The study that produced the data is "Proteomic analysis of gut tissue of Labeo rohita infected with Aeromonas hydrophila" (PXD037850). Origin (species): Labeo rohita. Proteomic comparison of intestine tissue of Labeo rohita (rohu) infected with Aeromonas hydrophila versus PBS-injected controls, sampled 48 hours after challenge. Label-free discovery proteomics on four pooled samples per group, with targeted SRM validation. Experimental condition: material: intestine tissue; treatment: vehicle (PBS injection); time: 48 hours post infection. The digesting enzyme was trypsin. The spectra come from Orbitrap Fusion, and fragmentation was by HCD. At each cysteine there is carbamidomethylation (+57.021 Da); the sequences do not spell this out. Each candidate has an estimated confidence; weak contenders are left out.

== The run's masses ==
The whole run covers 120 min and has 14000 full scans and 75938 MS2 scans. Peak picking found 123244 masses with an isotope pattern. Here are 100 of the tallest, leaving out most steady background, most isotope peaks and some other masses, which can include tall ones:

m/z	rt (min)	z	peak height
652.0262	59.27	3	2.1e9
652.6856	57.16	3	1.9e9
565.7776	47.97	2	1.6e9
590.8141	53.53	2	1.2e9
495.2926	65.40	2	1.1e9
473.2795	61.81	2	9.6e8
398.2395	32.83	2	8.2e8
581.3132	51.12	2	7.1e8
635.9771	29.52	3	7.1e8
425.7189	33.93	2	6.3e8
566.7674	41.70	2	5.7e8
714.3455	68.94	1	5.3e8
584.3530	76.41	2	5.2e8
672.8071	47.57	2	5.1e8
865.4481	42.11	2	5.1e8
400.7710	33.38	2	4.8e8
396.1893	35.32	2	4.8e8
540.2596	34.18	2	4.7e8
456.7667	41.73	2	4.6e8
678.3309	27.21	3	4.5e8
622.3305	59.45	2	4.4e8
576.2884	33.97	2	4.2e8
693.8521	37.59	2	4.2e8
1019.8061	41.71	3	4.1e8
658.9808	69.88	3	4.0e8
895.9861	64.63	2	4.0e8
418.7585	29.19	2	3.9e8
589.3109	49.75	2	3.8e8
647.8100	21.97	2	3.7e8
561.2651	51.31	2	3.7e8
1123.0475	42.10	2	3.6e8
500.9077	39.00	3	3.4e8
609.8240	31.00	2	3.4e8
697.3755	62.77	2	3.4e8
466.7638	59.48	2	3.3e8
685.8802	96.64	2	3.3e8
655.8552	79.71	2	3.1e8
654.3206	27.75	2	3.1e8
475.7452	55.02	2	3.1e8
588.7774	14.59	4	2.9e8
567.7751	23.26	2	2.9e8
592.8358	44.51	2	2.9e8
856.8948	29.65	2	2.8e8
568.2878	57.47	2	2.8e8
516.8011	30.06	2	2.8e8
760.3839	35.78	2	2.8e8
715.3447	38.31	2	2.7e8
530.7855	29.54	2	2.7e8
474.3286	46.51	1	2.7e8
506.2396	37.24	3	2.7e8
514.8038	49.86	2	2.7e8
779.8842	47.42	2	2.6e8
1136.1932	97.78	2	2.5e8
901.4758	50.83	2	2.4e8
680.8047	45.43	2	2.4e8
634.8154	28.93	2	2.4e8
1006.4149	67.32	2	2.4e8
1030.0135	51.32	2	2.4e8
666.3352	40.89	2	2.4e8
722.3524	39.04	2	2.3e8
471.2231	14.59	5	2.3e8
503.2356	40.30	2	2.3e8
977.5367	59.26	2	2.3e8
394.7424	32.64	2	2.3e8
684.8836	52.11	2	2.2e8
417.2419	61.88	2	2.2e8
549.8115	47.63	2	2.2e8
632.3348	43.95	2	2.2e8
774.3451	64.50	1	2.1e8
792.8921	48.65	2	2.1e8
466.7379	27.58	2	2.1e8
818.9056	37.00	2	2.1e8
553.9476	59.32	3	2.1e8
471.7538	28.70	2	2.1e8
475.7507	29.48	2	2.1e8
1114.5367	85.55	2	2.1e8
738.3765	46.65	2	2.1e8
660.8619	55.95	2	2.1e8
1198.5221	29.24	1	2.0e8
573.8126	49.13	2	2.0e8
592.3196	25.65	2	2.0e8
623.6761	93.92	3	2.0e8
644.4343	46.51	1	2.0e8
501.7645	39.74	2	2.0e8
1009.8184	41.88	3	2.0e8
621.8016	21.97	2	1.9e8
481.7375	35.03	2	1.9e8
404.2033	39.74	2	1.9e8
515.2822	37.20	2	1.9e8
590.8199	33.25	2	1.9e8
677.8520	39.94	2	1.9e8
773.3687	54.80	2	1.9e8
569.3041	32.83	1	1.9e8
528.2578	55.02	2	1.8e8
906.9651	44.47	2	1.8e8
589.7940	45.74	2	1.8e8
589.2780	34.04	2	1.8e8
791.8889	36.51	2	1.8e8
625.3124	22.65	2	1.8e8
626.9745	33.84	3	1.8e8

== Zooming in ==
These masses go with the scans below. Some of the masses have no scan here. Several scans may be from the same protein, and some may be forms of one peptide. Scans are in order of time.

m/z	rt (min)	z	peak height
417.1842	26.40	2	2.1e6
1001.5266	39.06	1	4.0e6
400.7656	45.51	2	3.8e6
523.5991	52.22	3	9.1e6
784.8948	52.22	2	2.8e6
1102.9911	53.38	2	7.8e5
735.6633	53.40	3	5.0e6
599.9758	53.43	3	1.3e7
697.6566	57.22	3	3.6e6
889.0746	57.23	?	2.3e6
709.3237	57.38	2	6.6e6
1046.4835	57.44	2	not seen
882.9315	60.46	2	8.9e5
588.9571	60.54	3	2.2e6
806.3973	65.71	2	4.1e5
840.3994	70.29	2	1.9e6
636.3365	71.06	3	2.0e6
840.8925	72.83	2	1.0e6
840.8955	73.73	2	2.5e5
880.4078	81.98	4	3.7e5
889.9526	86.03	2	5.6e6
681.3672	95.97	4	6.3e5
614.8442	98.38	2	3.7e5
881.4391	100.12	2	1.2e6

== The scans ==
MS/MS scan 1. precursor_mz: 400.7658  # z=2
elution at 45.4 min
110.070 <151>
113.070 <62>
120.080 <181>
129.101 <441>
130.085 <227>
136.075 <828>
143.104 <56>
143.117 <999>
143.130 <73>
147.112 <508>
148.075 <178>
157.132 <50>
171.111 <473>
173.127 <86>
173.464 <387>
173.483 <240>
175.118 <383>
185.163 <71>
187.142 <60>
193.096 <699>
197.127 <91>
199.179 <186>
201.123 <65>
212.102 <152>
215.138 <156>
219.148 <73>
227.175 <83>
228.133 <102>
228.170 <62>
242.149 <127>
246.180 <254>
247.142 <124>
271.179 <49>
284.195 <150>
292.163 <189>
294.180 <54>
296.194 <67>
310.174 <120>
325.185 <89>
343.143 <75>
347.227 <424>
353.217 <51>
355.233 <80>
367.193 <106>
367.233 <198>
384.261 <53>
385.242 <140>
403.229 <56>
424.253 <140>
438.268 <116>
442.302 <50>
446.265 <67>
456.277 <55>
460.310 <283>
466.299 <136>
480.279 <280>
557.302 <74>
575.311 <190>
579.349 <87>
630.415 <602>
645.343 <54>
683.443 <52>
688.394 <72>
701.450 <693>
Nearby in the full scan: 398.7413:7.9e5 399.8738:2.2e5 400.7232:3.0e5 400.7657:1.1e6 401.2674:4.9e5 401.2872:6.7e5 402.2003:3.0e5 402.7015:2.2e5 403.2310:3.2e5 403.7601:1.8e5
Matches:
  VAGILTVK [confident]
Protein: Aconitate hydratase, mitochondrial (H4Q32_016597, A0ABQ8M6J0)
Peak identities:
129.10	y1-18
130.09	y1-17
143.12	a2
147.11	y1
171.11	b2
228.13	b3
228.17	y2-18
242.15	internal-AGI
246.18	y2
284.20	internal-GIL
347.23	y3
355.23	internal-AGIL
385.24	internal-GILT
442.30	y4-18
460.31	y4
630.42	y6
683.44	y7-18
701.45	y7

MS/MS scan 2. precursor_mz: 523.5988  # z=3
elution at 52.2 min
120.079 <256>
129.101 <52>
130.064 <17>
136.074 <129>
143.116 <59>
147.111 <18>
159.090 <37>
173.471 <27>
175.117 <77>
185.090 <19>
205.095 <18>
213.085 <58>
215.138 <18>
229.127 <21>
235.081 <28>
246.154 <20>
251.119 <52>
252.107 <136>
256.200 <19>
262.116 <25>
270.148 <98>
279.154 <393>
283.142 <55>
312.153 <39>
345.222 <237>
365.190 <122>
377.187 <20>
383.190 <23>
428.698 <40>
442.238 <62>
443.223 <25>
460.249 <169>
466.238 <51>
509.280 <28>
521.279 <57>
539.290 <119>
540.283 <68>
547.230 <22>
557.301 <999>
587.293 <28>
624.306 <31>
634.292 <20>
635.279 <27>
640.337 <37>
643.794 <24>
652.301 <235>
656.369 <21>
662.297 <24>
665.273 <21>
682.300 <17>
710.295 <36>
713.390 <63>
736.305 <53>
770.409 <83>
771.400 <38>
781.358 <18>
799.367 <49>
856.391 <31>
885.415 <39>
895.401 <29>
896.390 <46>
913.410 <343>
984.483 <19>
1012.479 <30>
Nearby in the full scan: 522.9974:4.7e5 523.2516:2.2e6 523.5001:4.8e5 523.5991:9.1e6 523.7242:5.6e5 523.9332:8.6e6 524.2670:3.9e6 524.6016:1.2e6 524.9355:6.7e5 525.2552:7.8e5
Matches:
  NHLTGEFGGVPDVAR [confident]
Protein: Aconitate hydratase, mitochondrial (H4Q32_016597, A0ABQ8M6J0)
Peak identities:
120.08	immonium F
175.12	y1
185.09	internal-PD-28
205.10	internal-FG
213.09	internal-PD
215.14	internal-LT
229.13	y2-17
235.08	b2-17
246.15	y2
252.11	b2
262.12	internal-FGG
270.15	y5-18(2+)
279.15	y5(2+)
312.15	internal-VPD
345.22	y3
365.19	b3
383.19	internal-PDVA
428.70	b8(2+)
442.24	y4-18
443.22	y4-17
460.25	y4
466.24	b4
539.29	y5-18
557.30	y5
624.31	a6
634.29	b6-18
635.28	b6-17
652.30	b6
656.37	y6
713.39	y7
770.41	y8
781.36	b7-18
799.37	b7
856.39	b8
885.42	a9
895.40	b9-18
896.39	b9-17
913.41	b9
984.48	a10
1012.48	b10

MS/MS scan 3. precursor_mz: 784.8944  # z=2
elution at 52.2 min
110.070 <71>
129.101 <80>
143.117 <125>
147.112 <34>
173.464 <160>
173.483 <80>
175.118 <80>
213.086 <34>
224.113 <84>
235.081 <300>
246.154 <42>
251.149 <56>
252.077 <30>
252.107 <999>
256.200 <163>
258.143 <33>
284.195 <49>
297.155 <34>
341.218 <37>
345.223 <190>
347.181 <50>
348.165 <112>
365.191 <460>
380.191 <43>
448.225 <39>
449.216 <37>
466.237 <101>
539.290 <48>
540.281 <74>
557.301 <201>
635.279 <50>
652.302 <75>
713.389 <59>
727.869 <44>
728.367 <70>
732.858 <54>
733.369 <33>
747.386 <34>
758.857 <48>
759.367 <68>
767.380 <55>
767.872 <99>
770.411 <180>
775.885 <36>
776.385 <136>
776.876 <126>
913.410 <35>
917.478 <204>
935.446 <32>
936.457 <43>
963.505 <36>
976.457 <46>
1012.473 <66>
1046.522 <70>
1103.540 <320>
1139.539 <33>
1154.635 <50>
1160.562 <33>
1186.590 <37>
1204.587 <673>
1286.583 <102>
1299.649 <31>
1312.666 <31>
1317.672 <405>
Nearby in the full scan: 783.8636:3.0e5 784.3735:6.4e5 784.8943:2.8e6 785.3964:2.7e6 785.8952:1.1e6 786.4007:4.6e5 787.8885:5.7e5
Same neutral mass as scan 2, at another charge and at about the same time. The peaks in common include scan 2's b9, b10, y1, y2, y3, y5, y7 and y8.
Matches:
  NHLTGEFGGVPDVAR [confident]
Protein: Aconitate hydratase, mitochondrial (H4Q32_016597, A0ABQ8M6J0)
Peak identities:
110.07	immonium H
175.12	y1
213.09	internal-PD
224.11	a2
235.08	b2-17
246.15	y2
251.15	internal-HL
252.11	b2
345.22	y3
347.18	b3-18
348.17	b3-17
365.19	b3
448.23	b4-18
449.22	b4-17
466.24	b4
539.29	y5-18
557.30	y5
635.28	b6-17
652.30	b6
713.39	y7
727.87	y14(2+)
728.37	y14(2+) 13C
770.41	y8
775.89	precursor-18(2+)
913.41	b9
917.48	y9
1012.47	b10
1046.52	y10
1103.54	y11
1204.59	y12
1317.67	y13

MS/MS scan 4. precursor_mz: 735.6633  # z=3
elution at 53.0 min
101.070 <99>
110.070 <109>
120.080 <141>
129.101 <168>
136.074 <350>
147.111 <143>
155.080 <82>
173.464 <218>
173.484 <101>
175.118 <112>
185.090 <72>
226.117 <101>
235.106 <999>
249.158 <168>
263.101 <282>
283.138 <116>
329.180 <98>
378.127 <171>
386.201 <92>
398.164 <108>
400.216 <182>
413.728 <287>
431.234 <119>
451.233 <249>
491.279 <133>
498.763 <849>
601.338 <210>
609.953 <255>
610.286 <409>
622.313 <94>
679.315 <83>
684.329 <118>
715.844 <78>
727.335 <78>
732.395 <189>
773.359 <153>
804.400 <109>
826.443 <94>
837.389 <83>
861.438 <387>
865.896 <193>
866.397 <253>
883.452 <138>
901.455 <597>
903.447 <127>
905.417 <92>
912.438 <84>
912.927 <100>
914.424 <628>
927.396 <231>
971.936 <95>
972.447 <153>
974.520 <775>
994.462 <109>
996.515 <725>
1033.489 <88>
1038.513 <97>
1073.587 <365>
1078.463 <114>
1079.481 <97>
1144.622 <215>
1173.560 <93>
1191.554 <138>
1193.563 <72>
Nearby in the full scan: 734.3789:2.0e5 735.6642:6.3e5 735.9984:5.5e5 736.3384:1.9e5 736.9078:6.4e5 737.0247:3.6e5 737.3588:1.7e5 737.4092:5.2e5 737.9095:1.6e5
Matches:
  DFDPGQDTYQHPPTDGSSLK [confident]
Protein: Aconitate hydratase, mitochondrial (H4Q32_016597, A0ABQ8M6J0)
Peak identities:
101.07	immonium Q
110.07	immonium H
120.08	immonium F
129.10	y1-18
136.07	immonium Y
147.11	y1
235.11	a2
263.10	b2
283.14	internal-PGQ
378.13	b3
398.16	internal-DPGQ
451.23	y9(2+)
491.28	y5
609.95	y17(3+)
610.29	y17(3+) 13C
715.84	y13(2+)
773.36	y14(2+)
804.40	y8
837.39	y15(2+)
865.90	y16(2+)
866.40	y16(2+) 13C
883.45	y9-18
901.46	y9
905.42	y17-18(2+)
914.42	y17(2+)
971.94	y18(2+)
1038.51	y10

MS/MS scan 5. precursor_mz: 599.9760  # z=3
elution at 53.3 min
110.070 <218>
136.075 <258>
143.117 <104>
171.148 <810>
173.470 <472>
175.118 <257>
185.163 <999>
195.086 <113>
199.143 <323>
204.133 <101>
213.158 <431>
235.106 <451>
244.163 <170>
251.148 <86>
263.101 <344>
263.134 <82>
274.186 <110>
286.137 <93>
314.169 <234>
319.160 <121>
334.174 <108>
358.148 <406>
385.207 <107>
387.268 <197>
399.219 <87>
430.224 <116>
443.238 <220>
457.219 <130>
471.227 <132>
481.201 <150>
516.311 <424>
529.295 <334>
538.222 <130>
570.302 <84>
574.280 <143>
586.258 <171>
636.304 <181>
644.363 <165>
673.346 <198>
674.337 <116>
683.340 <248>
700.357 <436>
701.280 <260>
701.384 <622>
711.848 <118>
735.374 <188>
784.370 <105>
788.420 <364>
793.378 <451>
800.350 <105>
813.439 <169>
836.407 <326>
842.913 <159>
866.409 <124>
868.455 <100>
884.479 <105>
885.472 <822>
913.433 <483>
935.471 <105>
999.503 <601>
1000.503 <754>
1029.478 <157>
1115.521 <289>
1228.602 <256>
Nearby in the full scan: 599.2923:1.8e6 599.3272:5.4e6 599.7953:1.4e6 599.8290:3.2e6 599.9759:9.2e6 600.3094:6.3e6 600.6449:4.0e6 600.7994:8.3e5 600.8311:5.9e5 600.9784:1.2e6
Matches:
  IVYGHLDDPSGQEIVR [confident]
Protein: Aconitate hydratase, mitochondrial (H4Q32_016597, A0ABQ8M6J0)
Peak identities:
110.07	immonium H
136.08	immonium Y
175.12	y1
185.16	a2
195.09	internal-GH
213.16	b2
251.15	internal-HL
274.19	y2
314.17	y5-17(2+)
358.15	internal-YGH
387.27	y3
443.24	y8(2+)
457.22	b8(2+)
481.20	internal-HLDD
516.31	y4
570.30	b5
644.36	y5
674.34	y12-18(2+)
683.34	y12(2+)
701.38	y6
711.85	y13(2+)
784.37	y14-18(2+)
788.42	y7
793.38	y14(2+)
842.91	y15(2+)
868.46	y8-17
885.47	y8
913.43	b8
1000.50	y9
1115.52	y10
1228.60	y11
Likely also present: DFVYVSQDPK/2 at m/z 599.29, with y2 244.16, b2 263.10, y5 574.28, y6 673.35, y7 836.41, y8 935.47

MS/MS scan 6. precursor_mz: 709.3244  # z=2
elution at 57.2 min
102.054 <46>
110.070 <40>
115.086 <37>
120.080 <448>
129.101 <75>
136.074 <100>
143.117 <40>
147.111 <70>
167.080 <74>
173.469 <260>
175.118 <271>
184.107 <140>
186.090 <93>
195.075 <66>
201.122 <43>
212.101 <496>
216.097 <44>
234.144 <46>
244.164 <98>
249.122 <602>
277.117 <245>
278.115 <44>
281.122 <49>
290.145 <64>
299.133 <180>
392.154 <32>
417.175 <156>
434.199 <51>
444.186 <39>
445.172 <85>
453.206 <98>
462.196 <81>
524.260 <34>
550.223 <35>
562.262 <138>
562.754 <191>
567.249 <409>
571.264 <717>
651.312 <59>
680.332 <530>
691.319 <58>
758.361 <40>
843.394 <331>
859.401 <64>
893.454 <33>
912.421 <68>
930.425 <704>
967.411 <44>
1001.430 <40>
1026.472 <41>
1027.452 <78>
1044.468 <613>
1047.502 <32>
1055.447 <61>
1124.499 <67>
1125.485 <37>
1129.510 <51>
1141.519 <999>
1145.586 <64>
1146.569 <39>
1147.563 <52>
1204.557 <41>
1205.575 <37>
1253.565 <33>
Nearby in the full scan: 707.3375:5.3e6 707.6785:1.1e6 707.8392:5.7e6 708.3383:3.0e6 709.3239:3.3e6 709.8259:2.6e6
Matches:
  FEPNSYINYDR [confident]
Protein: Aconitate hydratase, mitochondrial (H4Q32_016597, A0ABQ8M6J0)
Peak identities:
102.05	immonium E
120.08	immonium F
136.07	immonium Y
175.12	y1
184.11	internal-PN-28
212.10	internal-PN
249.12	a2
277.12	b2
281.12	internal-PNS-18
290.15	y2
299.13	internal-PNS
453.21	y3
462.20	internal-PNSY
550.22	y4-17
562.26	y9-18(2+)
562.75	y9-17(2+)
567.25	y4
571.26	y9(2+)
680.33	y5
843.39	y6
912.42	y7-18
930.43	y7
1044.47	y8
1124.50	y9-17
1141.52	y9

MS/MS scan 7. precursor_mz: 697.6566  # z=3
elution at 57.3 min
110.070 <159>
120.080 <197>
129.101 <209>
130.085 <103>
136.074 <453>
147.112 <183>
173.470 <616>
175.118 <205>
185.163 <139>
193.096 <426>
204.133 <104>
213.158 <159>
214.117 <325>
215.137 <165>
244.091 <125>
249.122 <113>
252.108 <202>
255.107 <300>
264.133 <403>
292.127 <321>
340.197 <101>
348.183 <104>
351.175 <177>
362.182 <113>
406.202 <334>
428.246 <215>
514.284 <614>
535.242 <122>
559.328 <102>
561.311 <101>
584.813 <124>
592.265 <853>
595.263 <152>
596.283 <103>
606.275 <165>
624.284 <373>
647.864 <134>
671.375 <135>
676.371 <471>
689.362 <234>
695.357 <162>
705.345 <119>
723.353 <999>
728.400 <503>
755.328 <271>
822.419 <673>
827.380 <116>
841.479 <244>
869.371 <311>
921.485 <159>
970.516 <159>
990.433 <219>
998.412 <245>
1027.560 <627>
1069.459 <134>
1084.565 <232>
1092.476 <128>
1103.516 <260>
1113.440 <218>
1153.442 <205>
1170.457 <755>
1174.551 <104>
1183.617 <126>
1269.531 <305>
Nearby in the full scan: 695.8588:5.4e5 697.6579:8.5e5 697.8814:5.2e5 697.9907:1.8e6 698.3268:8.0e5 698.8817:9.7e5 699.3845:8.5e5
Matches:
  HNVSWVVVGDENYGEGSSR [confident]
Protein: Aconitate hydratase, mitochondrial (H4Q32_016597, A0ABQ8M6J0)
Peak identities:
110.07	immonium H
136.07	immonium Y
175.12	y1
214.12	internal-NV
244.09	internal-EN
252.11	b2
351.18	b3
362.18	b6(2+)
406.20	y4
535.24	y5
592.27	y6
606.28	b5-18
624.28	b5
695.36	a6
705.35	b6-18
723.35	b6
755.33	y7
822.42	b7
827.38	y15(2+)
869.37	y8
921.49	b8
998.41	y9
1113.44	y10
1153.44	y11-17
1170.46	y11
1269.53	y12

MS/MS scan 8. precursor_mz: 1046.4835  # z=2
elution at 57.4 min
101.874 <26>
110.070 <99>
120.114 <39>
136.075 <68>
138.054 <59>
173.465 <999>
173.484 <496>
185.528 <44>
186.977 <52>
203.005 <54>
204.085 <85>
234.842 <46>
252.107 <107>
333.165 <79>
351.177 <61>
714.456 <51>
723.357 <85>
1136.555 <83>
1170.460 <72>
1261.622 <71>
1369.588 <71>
Matches:
  HNVSWVVVGDENYGEGSSR isolated at M+1 [possible]
Protein: Aconitate hydratase, mitochondrial (H4Q32_016597, A0ABQ8M6J0), if the peptide is right
Peak identities:
110.07	immonium H
136.08	immonium Y
252.11	b2
333.17	b3-18
351.18	b3
723.36	b6
1170.46	y11

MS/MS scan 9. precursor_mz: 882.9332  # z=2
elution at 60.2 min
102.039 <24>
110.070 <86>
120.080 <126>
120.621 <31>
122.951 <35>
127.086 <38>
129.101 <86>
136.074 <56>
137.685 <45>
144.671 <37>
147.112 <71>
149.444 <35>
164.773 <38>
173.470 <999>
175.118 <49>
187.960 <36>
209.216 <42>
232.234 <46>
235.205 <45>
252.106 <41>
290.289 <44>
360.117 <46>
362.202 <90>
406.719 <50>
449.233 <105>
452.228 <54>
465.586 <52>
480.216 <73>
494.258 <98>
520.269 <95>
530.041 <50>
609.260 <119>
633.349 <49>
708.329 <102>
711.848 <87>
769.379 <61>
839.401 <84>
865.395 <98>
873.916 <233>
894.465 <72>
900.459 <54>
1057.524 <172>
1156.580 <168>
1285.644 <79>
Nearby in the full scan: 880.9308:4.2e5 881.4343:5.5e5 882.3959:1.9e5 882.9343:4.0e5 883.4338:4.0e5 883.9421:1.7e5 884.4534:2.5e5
Matches:
  EVNHEVYNFLASSGAK [confident]
Protein: Aconitate hydratase, mitochondrial (H4Q32_016597, A0ABQ8M6J0)
Peak identities:
110.07	immonium H
120.08	immonium F
129.10	y1-18
136.07	immonium Y
147.11	y1
252.11	internal-NH
362.20	y4
449.23	y5
480.22	b4
520.27	y6
609.26	b5
633.35	y7
708.33	b6
711.85	y13(2+)
873.92	precursor-18(2+)
894.47	y9
1057.52	y10
1156.58	y11
1285.64	y12

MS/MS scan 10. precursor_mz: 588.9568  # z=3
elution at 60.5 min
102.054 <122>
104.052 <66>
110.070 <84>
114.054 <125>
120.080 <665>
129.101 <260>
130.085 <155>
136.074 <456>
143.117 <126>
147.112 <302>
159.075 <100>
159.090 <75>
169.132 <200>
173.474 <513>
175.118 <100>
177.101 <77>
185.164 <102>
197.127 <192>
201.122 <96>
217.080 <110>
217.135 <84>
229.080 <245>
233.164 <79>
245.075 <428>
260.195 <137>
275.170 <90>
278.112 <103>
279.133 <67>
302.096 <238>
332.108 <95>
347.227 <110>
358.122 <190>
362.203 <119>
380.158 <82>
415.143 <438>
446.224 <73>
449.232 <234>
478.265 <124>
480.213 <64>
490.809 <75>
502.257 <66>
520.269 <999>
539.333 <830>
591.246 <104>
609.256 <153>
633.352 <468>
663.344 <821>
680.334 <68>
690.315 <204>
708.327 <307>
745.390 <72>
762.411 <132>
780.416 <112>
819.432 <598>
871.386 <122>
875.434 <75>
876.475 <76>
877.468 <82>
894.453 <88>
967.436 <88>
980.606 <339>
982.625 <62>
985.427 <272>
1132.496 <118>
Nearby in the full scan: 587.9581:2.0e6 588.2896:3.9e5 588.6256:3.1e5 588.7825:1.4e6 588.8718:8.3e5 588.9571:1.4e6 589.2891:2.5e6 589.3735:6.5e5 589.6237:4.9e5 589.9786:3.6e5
Same neutral mass as scan 9, in a different charge state and at about the same time. Shared peaks include scan 9's b5, b6, y1, y4, y5, y6, y7 and y9.
Matches:
  EVNHEVYNFLASSGAK [confident]
Protein: Aconitate hydratase, mitochondrial (H4Q32_016597, A0ABQ8M6J0)
Peak identities:
102.05	a1
110.07	immonium H
120.08	immonium F
129.10	y1-18
130.09	y1-17
136.07	immonium Y
147.11	y1
159.08	internal-AS
201.12	a2
275.17	y3
278.11	internal-YN
362.20	y4
449.23	y5
480.21	b4
502.26	y6-18
520.27	y6
591.25	b5-18
609.26	b5
633.35	y7
680.33	a6
690.32	b6-18
708.33	b6
762.41	y8-18
780.42	y8
871.39	b7
894.45	y9
985.43	b8
1132.50	b9

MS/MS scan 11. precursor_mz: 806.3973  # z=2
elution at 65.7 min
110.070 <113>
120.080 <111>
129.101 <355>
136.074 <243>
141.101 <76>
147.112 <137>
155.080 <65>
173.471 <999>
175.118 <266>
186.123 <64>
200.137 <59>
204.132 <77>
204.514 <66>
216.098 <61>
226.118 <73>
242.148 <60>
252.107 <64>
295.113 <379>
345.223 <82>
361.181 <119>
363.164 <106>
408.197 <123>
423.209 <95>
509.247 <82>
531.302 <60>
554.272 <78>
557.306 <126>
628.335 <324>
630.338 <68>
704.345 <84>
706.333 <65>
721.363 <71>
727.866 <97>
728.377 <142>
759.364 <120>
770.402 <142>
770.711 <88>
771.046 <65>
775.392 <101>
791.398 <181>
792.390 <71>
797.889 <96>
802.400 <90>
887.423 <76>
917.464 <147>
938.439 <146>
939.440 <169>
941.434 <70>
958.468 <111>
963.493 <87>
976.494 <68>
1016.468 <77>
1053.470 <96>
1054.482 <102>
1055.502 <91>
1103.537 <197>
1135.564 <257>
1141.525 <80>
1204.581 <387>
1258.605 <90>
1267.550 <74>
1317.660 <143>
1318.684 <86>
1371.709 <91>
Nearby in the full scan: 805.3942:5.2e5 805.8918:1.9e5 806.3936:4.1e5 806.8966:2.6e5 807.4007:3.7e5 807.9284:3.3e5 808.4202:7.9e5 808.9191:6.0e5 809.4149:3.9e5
Against scan 2, the neutral mass is about 43.01 Da heavier. The peaks in common include scan 2's y1, y3, y5 and y8. Shifted by that mass: scan 2's b2 to 295.11, b3 to 408.20, b4 to 509.25, b10 to 1055.50.
Matches:
  (carb)-NHLTGEFGGVPDVAR [probable]
Protein: Aconitate hydratase, mitochondrial (H4Q32_016597, A0ABQ8M6J0)
Peak identities:
110.07	immonium H
120.08	immonium F
175.12	y1
295.11	b2
345.22	y3
408.20	b3
509.25	b4
557.31	y5
727.87	y14(2+)
770.40	y8
797.89	precursor-17(2+)
917.46	y9
1055.50	b10
1103.54	y11
1204.58	y12
1267.55	b12
1317.66	y13

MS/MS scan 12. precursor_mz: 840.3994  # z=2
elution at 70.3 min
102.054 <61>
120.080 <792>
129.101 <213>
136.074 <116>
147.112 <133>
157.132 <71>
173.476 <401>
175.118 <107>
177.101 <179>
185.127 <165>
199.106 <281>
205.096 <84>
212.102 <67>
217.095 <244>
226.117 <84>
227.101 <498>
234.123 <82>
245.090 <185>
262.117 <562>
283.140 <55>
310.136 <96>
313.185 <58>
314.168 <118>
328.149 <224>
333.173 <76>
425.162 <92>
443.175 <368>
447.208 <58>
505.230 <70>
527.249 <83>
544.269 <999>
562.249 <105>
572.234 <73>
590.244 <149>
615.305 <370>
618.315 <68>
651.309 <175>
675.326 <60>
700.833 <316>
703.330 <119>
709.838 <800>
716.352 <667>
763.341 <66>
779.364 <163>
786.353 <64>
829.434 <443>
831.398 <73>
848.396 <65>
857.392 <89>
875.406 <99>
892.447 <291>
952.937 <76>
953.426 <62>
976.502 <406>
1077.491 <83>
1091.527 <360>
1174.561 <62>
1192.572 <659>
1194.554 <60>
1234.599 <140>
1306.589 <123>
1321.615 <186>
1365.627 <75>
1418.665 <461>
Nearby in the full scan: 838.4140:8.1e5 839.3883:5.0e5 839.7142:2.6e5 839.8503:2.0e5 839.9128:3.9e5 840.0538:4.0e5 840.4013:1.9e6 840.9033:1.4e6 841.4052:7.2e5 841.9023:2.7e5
Matches:
  FNPETDFLTAPNGEK [confident]
Protein: Aconitate hydratase, mitochondrial (H4Q32_016597, A0ABQ8M6J0)
Peak identities:
102.05	immonium E
120.08	immonium F
129.10	y1-18
147.11	y1
199.11	internal-PE-28
212.10	internal-NP
227.10	internal-PE
234.12	a2
245.09	b2-17
262.12	b2
283.14	internal-APN
310.14	internal-PET-18
328.15	internal-PET
333.17	y3
443.18	internal-PETD
544.27	y5
572.23	b5-17
590.24	internal-PETDF
615.31	y6
700.83	y13-18(2+)
709.84	y13(2+)
716.35	y7
829.43	y8
976.50	y9
1091.53	y10
1174.56	y11-18
1192.57	y11
1321.62	y12
1418.67	y13

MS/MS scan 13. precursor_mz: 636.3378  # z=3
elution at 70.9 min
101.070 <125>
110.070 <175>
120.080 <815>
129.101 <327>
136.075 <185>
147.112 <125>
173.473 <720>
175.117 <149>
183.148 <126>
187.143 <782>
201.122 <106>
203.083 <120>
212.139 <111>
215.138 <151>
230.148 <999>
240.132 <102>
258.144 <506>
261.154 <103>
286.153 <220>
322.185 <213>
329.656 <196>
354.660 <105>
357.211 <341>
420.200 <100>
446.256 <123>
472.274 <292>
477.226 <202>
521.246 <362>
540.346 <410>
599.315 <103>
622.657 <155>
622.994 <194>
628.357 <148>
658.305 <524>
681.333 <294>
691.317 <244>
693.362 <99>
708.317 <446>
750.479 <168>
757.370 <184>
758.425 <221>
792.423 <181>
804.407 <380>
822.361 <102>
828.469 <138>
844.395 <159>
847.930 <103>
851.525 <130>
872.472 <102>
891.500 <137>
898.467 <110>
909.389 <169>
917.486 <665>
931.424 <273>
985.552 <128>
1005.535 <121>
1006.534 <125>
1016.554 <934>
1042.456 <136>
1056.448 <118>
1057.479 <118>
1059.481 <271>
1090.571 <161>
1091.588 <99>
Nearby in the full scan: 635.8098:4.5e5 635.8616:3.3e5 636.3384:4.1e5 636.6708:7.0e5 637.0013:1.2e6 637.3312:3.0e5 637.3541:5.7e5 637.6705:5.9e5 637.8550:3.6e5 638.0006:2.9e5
Matches:
  KQGLLPLTFSNPADYDK [probable]
Protein: Aconitate hydratase, mitochondrial (H4Q32_016597, A0ABQ8M6J0)
Peak identities:
101.07	immonium Q
120.08	b2-18(2+)
129.10	y1-18
136.08	immonium Y
147.11	y1
240.13	b2-17
354.66	y6(2+)
540.35	b5
708.32	y6
750.48	b7
822.36	y7
851.53	b8
909.39	y8
1056.45	y9

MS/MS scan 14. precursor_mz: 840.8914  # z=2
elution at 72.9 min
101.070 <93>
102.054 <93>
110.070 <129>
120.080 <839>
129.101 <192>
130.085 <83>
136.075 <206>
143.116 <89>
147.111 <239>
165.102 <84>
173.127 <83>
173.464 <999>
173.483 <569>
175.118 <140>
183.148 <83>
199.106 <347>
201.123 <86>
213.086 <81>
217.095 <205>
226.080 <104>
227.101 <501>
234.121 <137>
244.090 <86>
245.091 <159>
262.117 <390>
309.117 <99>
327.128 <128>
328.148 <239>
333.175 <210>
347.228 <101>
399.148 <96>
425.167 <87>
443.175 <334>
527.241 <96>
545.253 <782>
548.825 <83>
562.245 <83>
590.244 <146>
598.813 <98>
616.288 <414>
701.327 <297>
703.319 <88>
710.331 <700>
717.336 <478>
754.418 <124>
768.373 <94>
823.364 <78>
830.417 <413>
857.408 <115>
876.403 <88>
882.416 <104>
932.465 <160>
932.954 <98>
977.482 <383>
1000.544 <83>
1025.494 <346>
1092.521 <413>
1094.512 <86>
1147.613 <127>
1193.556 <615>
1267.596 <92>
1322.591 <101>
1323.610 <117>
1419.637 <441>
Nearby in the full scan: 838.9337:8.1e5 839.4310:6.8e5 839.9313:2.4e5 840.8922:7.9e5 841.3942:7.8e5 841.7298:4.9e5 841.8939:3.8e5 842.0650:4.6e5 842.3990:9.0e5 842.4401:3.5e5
Compared with scan 12, the neutral mass is about 0.98 Da heavier. The peaks in common include that scan's b2, y1 and y3. Moved by the same mass: scan 12's y5 to 545.25, y6 to 616.29, y7 to 717.34, y8 to 830.42, y9 to 977.48.
Matches:
  FNPETDFLTAPN(deam)GEK [confident]
Protein: Aconitate hydratase, mitochondrial (H4Q32_016597, A0ABQ8M6J0)
Peak identities:
102.05	immonium E
120.08	immonium F
129.10	y1-18
130.09	y1-17
147.11	y1
199.11	internal-PE-28
213.09	internal-PN(deam)
227.10	internal-PE
234.12	a2
245.09	b2-17
262.12	b2
328.15	internal-PET
333.18	y3
399.15	internal-PN(deam)GE
443.18	internal-PETD
527.24	y5-18
545.25	y5
590.24	internal-PETDF
616.29	y6
701.33	y13-18(2+)
703.32	internal-PETDFL
710.33	y13(2+)
717.34	y7
830.42	y8
977.48	y9
1092.52	y10
1193.56	y11
1322.59	y12
1419.64	y13

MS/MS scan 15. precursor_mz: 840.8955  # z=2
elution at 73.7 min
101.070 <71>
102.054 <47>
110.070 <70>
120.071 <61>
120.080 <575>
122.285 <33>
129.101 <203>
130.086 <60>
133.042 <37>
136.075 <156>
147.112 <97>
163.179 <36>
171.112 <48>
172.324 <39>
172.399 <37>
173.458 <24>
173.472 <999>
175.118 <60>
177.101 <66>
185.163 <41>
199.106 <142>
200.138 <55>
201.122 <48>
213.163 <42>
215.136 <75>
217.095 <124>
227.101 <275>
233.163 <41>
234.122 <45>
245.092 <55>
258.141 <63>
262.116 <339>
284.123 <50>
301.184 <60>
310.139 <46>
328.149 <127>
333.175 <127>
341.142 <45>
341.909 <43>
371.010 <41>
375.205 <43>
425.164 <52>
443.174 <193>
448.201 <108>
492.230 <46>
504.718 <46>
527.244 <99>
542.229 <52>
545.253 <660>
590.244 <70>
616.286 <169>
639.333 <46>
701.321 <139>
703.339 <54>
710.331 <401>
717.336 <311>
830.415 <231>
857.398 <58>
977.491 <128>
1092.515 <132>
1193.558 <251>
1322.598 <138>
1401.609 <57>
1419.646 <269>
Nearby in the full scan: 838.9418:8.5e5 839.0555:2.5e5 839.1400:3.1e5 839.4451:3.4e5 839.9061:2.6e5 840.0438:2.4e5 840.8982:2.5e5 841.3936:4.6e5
Same precursor as scan 14. The peaks in common include scan 14's y7, y8, y9, y10, y11, y12, y13 and y13(2+).
Matches:
  FNPETDFLTAPN(deam)GEK [confident]
Protein: Aconitate hydratase, mitochondrial (H4Q32_016597, A0ABQ8M6J0)
Peak identities:
102.05	immonium E
120.08	immonium F
129.10	y1-18
130.09	y1-17
147.11	y1
199.11	internal-PE-28
215.14	internal-LT
227.10	internal-PE
234.12	a2
245.09	b2-17
258.14	y2-18
262.12	b2
284.12	internal-APN(deam)
310.14	internal-PET-18
328.15	internal-PET
333.18	y3
341.14	internal-NPE
443.17	internal-PETD
448.20	y4
527.24	y5-18
545.25	y5
590.24	internal-PETDF
616.29	y6
701.32	y13-18(2+)
710.33	y13(2+)
717.34	y7
830.42	y8
977.49	y9
1092.52	y10
1193.56	y11
1322.60	y12
1419.65	y13

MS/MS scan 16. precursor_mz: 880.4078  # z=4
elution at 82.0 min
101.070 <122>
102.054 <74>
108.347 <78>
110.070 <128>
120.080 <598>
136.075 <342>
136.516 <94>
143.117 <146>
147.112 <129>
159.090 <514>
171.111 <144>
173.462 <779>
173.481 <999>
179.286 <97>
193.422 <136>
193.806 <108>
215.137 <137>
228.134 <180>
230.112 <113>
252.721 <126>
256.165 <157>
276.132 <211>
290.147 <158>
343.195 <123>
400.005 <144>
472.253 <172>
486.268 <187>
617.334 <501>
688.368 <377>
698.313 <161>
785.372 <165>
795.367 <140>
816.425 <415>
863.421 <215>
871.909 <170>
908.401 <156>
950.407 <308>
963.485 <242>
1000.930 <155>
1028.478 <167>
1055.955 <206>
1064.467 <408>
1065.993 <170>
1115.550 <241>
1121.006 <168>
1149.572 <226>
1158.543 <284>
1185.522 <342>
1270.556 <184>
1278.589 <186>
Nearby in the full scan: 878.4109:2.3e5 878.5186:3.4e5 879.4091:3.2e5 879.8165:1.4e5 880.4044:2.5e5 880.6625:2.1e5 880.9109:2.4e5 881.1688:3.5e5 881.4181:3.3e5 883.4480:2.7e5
Matches:
  HSDGSSETIELNHTFNETQIEWFQAGSALNR [probable]
Protein: Aconitate hydratase, mitochondrial (H4Q32_016597, A0ABQ8M6J0)
Peak identities:
101.07	immonium Q
102.05	immonium E
110.07	immonium H
120.08	immonium F
159.09	immonium W
343.20	internal-TQI
617.33	y6
688.37	y7
816.43	y8
963.49	y9
1055.96	b19-17(2+)
1064.47	b19(2+)
1121.01	b20(2+)
1149.57	y10
1185.52	b21(2+)
1270.56	b12
1278.59	b22(2+)

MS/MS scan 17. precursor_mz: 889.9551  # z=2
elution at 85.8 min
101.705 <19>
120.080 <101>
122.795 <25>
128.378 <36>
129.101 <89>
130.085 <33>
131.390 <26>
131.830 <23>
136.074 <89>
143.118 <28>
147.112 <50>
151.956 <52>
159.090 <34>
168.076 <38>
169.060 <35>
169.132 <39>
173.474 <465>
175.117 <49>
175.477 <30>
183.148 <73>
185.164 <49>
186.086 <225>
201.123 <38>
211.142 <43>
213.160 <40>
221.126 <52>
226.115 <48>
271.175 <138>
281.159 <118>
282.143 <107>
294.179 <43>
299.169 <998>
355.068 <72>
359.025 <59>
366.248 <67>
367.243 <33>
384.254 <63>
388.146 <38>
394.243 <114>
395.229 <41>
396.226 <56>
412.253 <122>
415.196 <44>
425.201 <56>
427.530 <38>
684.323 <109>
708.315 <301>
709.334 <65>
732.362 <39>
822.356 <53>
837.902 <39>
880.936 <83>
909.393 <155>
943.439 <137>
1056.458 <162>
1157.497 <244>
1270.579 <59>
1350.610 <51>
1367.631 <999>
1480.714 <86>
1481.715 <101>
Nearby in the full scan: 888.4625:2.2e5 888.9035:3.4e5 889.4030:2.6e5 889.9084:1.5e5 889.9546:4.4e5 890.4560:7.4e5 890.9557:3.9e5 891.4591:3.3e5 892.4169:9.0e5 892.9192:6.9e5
Relative to scan 13, the neutral mass is about 128.10 Da lighter. Recurring here: that scan's y1, y6, y7, y8 and y9. Moved by the same mass: that scan's b5 to 412.25 (b4 here).
Matches:
  QGLLPLTFSNPADYDK [confident]
Protein: Aconitate hydratase, mitochondrial (H4Q32_016597, A0ABQ8M6J0)
Peak identities:
120.08	immonium F
129.10	y1-18
130.09	y1-17
136.07	immonium Y
147.11	y1
168.08	b2-18
169.06	b2-17
183.15	internal-LP-28
186.09	b2
211.14	internal-LP
271.18	a3
281.16	b3-18
282.14	b3-17
299.17	b3
394.24	b4-18
395.23	b4-17
412.25	b4
425.20	y3
684.32	y12(2+)
708.32	y6
822.36	y7
880.94	precursor-18(2+)
909.39	y8
1056.46	y9
1157.50	y10
1270.58	y11
1350.61	y12-17
1367.63	y12
1480.71	y13
1481.72	y13 13C

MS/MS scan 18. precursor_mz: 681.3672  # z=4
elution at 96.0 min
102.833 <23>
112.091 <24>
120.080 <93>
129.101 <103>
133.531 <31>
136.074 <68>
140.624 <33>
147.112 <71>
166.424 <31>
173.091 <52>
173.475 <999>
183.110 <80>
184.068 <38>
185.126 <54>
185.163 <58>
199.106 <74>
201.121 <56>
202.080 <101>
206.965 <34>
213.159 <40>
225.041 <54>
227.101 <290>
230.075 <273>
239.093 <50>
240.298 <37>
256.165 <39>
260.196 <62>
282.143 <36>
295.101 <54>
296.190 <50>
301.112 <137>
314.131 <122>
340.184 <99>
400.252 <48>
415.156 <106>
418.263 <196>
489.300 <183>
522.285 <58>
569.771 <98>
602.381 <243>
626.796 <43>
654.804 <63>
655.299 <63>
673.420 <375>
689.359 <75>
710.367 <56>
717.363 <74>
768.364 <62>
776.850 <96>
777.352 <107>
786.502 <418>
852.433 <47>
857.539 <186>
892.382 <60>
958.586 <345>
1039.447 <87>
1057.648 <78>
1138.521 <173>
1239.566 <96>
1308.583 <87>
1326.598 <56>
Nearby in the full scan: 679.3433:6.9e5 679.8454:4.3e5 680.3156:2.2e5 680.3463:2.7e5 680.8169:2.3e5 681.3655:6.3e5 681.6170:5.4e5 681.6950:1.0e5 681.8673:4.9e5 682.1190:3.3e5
Matches:
  NDANPATHAFVTSPEIVTALAIAGTLK [confident]
Protein: Aconitate hydratase, mitochondrial (H4Q32_016597, A0ABQ8M6J0)
Peak identities:
120.08	immonium F
129.10	y1-18
147.11	y1
173.09	internal-AT
185.13	internal-AL
185.16	internal-IV-28
199.11	internal-PE-28
201.12	y4-17(2+)
202.08	a2
213.16	internal-IV
227.10	internal-PE
230.08	b2
256.17	internal-ALA
260.20	y2
301.11	b3
314.13	internal-SPE
340.18	internal-PEI
400.25	y4-18
415.16	b4
418.26	y4
489.30	y5
602.38	y6
654.80	b13-18(2+)
673.42	y7
776.85	b15(2+)
777.35	b15(2+) 13C
786.50	y8
857.54	y9
892.38	b9
958.59	y10
1039.45	b10
1057.65	y11
1138.52	b11
1239.57	b12
1308.58	b13-18
1326.60	b13

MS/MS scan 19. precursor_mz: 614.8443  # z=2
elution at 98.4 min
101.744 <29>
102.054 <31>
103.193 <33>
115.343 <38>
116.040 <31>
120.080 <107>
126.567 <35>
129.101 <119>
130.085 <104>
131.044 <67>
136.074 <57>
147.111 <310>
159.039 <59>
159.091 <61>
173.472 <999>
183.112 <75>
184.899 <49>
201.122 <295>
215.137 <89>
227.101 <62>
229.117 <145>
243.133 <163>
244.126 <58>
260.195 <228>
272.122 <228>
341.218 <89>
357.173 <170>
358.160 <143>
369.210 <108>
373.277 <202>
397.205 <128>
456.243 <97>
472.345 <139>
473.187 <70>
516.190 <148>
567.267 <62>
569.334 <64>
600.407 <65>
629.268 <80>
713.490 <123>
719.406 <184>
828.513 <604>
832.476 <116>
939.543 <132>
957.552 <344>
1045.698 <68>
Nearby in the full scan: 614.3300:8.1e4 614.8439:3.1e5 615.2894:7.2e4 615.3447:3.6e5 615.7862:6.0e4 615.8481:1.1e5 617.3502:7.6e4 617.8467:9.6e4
Matches:
  (carb)-DLEDLQVLIK [probable]
Protein: Aconitate hydratase, mitochondrial (H4Q32_016597, A0ABQ8M6J0)
Peak identities:
102.05	immonium E
129.10	y1-18
130.09	y1-17
131.04	a1
147.11	y1
159.04	b1
201.12	internal-DL-28
215.14	internal-LE-28
229.12	internal-DL
243.13	internal-LE
244.13	a2
260.20	y2
272.12	b2
341.22	internal-LQV
357.17	internal-DLQ
358.16	internal-LED
373.28	y3
456.24	internal-DLQV
472.35	y4
516.19	b4
600.41	y5
629.27	b5
713.49	y6
828.51	y7
939.54	y8-18
957.55	y8

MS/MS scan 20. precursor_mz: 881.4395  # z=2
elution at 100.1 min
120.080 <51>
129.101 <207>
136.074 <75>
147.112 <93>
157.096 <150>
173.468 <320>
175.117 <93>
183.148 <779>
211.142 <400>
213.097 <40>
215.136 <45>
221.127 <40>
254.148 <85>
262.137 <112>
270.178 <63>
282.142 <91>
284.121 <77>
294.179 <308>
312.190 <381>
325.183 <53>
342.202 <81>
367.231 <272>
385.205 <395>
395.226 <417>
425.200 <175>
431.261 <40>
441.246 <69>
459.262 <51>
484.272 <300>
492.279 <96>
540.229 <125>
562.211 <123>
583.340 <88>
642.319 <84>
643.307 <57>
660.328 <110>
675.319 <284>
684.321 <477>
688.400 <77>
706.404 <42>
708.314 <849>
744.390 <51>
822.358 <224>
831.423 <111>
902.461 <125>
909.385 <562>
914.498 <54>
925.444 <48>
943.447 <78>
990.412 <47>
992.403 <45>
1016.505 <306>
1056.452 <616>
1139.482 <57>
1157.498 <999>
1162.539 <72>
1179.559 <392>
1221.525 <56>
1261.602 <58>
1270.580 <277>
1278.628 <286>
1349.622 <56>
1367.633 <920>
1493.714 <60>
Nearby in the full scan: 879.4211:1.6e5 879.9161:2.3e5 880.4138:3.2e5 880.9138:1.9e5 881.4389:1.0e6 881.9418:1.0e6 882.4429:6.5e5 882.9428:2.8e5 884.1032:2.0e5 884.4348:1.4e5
Relative to scan 17, this peptide measures about 17.03 Da lighter. Shared peaks include that scan's y6, y7, y8, y9, y10, y11, y12 and y12(2+). Moved by the same mass: scan 17's b3 to 282.14, b4 to 395.23.
Matches:
  (pyro)-QGLLPLTFSNPADYDK [confident]
Protein: Aconitate hydratase, mitochondrial (H4Q32_016597, A0ABQ8M6J0)
Peak identities:
120.08	immonium F
129.10	y1-18
136.07	immonium Y
147.11	y1
183.15	internal-LP-28
211.14	internal-LP
215.14	internal-LT
254.15	a3
262.14	y2
282.14	b3
284.12	internal-PAD
294.18	internal-PLT-18
312.19	internal-PLT
367.23	a4
395.23	b4
425.20	y3
492.28	b5
540.23	y4
562.21	internal-PADYD
660.33	internal-PLTFSN
675.32	y12-18(2+)
684.32	y12(2+)
688.40	b7-18
706.40	b7
708.31	y6
822.36	y7
909.39	y8
1056.45	y9
1139.48	y10-18
1157.50	y10
1270.58	y11
1349.62	y12-18
1367.63	y12

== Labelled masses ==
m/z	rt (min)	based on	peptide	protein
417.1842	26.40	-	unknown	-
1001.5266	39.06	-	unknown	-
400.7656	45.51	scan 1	VAGILTVK	Aconitate hydratase, mitochondrial (A0ABQ8M6J0)
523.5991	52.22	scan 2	NHLTGEFGGVPDVAR	Aconitate hydratase, mitochondrial (A0ABQ8M6J0)
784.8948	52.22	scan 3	NHLTGEFGGVPDVAR	Aconitate hydratase, mitochondrial (A0ABQ8M6J0)
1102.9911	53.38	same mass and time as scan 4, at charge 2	DFDPGQDTYQHPPTDGSSLK	Aconitate hydratase, mitochondrial (A0ABQ8M6J0)
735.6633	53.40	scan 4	DFDPGQDTYQHPPTDGSSLK	Aconitate hydratase, mitochondrial (A0ABQ8M6J0)
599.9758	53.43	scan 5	IVYGHLDDPSGQEIVR	Aconitate hydratase, mitochondrial (A0ABQ8M6J0)
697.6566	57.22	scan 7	HNVSWVVVGDENYGEGSSR	Aconitate hydratase, mitochondrial (A0ABQ8M6J0)
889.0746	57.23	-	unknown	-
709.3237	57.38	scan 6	FEPNSYINYDR	Aconitate hydratase, mitochondrial (A0ABQ8M6J0)
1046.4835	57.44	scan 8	HNVSWVVVGDENYGEGSSR isolated at M+1 (uncertain)	Aconitate hydratase, mitochondrial (A0ABQ8M6J0), if the peptide is right
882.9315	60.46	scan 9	EVNHEVYNFLASSGAK	Aconitate hydratase, mitochondrial (A0ABQ8M6J0)
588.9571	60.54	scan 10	EVNHEVYNFLASSGAK	Aconitate hydratase, mitochondrial (A0ABQ8M6J0)
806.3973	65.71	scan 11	(carb)-NHLTGEFGGVPDVAR	Aconitate hydratase, mitochondrial (A0ABQ8M6J0)
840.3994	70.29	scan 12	FNPETDFLTAPNGEK	Aconitate hydratase, mitochondrial (A0ABQ8M6J0)
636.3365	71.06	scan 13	KQGLLPLTFSNPADYDK	Aconitate hydratase, mitochondrial (A0ABQ8M6J0)
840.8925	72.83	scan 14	FNPETDFLTAPN(deam)GEK	Aconitate hydratase, mitochondrial (A0ABQ8M6J0)
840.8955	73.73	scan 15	FNPETDFLTAPN(deam)GEK	Aconitate hydratase, mitochondrial (A0ABQ8M6J0)
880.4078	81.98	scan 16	HSDGSSETIELNHTFNETQIEWFQAGSALNR	Aconitate hydratase, mitochondrial (A0ABQ8M6J0)
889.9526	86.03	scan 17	QGLLPLTFSNPADYDK	Aconitate hydratase, mitochondrial (A0ABQ8M6J0)
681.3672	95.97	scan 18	NDANPATHAFVTSPEIVTALAIAGTLK	Aconitate hydratase, mitochondrial (A0ABQ8M6J0)
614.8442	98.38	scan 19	(carb)-DLEDLQVLIK	Aconitate hydratase, mitochondrial (A0ABQ8M6J0)
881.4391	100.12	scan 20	(pyro)-QGLLPLTFSNPADYDK	Aconitate hydratase, mitochondrial (A0ABQ8M6J0)

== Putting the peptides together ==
- Scans 1, 2, 3, 4, 5, 6, 7, 9, 10, 11, 12, 13, 14, 15, 16, 17, 18, 19 and 20: 13 peptides of Aconitate hydratase, mitochondrial (H4Q32_016597, A0ABQ8M6J0). These scans cover residues 78-88, 110-125, 186-201, 342-349, 571-612, 627-646, 669-678, 725-739, 744-762, 792-808 and 835-865 of its 871 residues. Scan 8 may belong here too.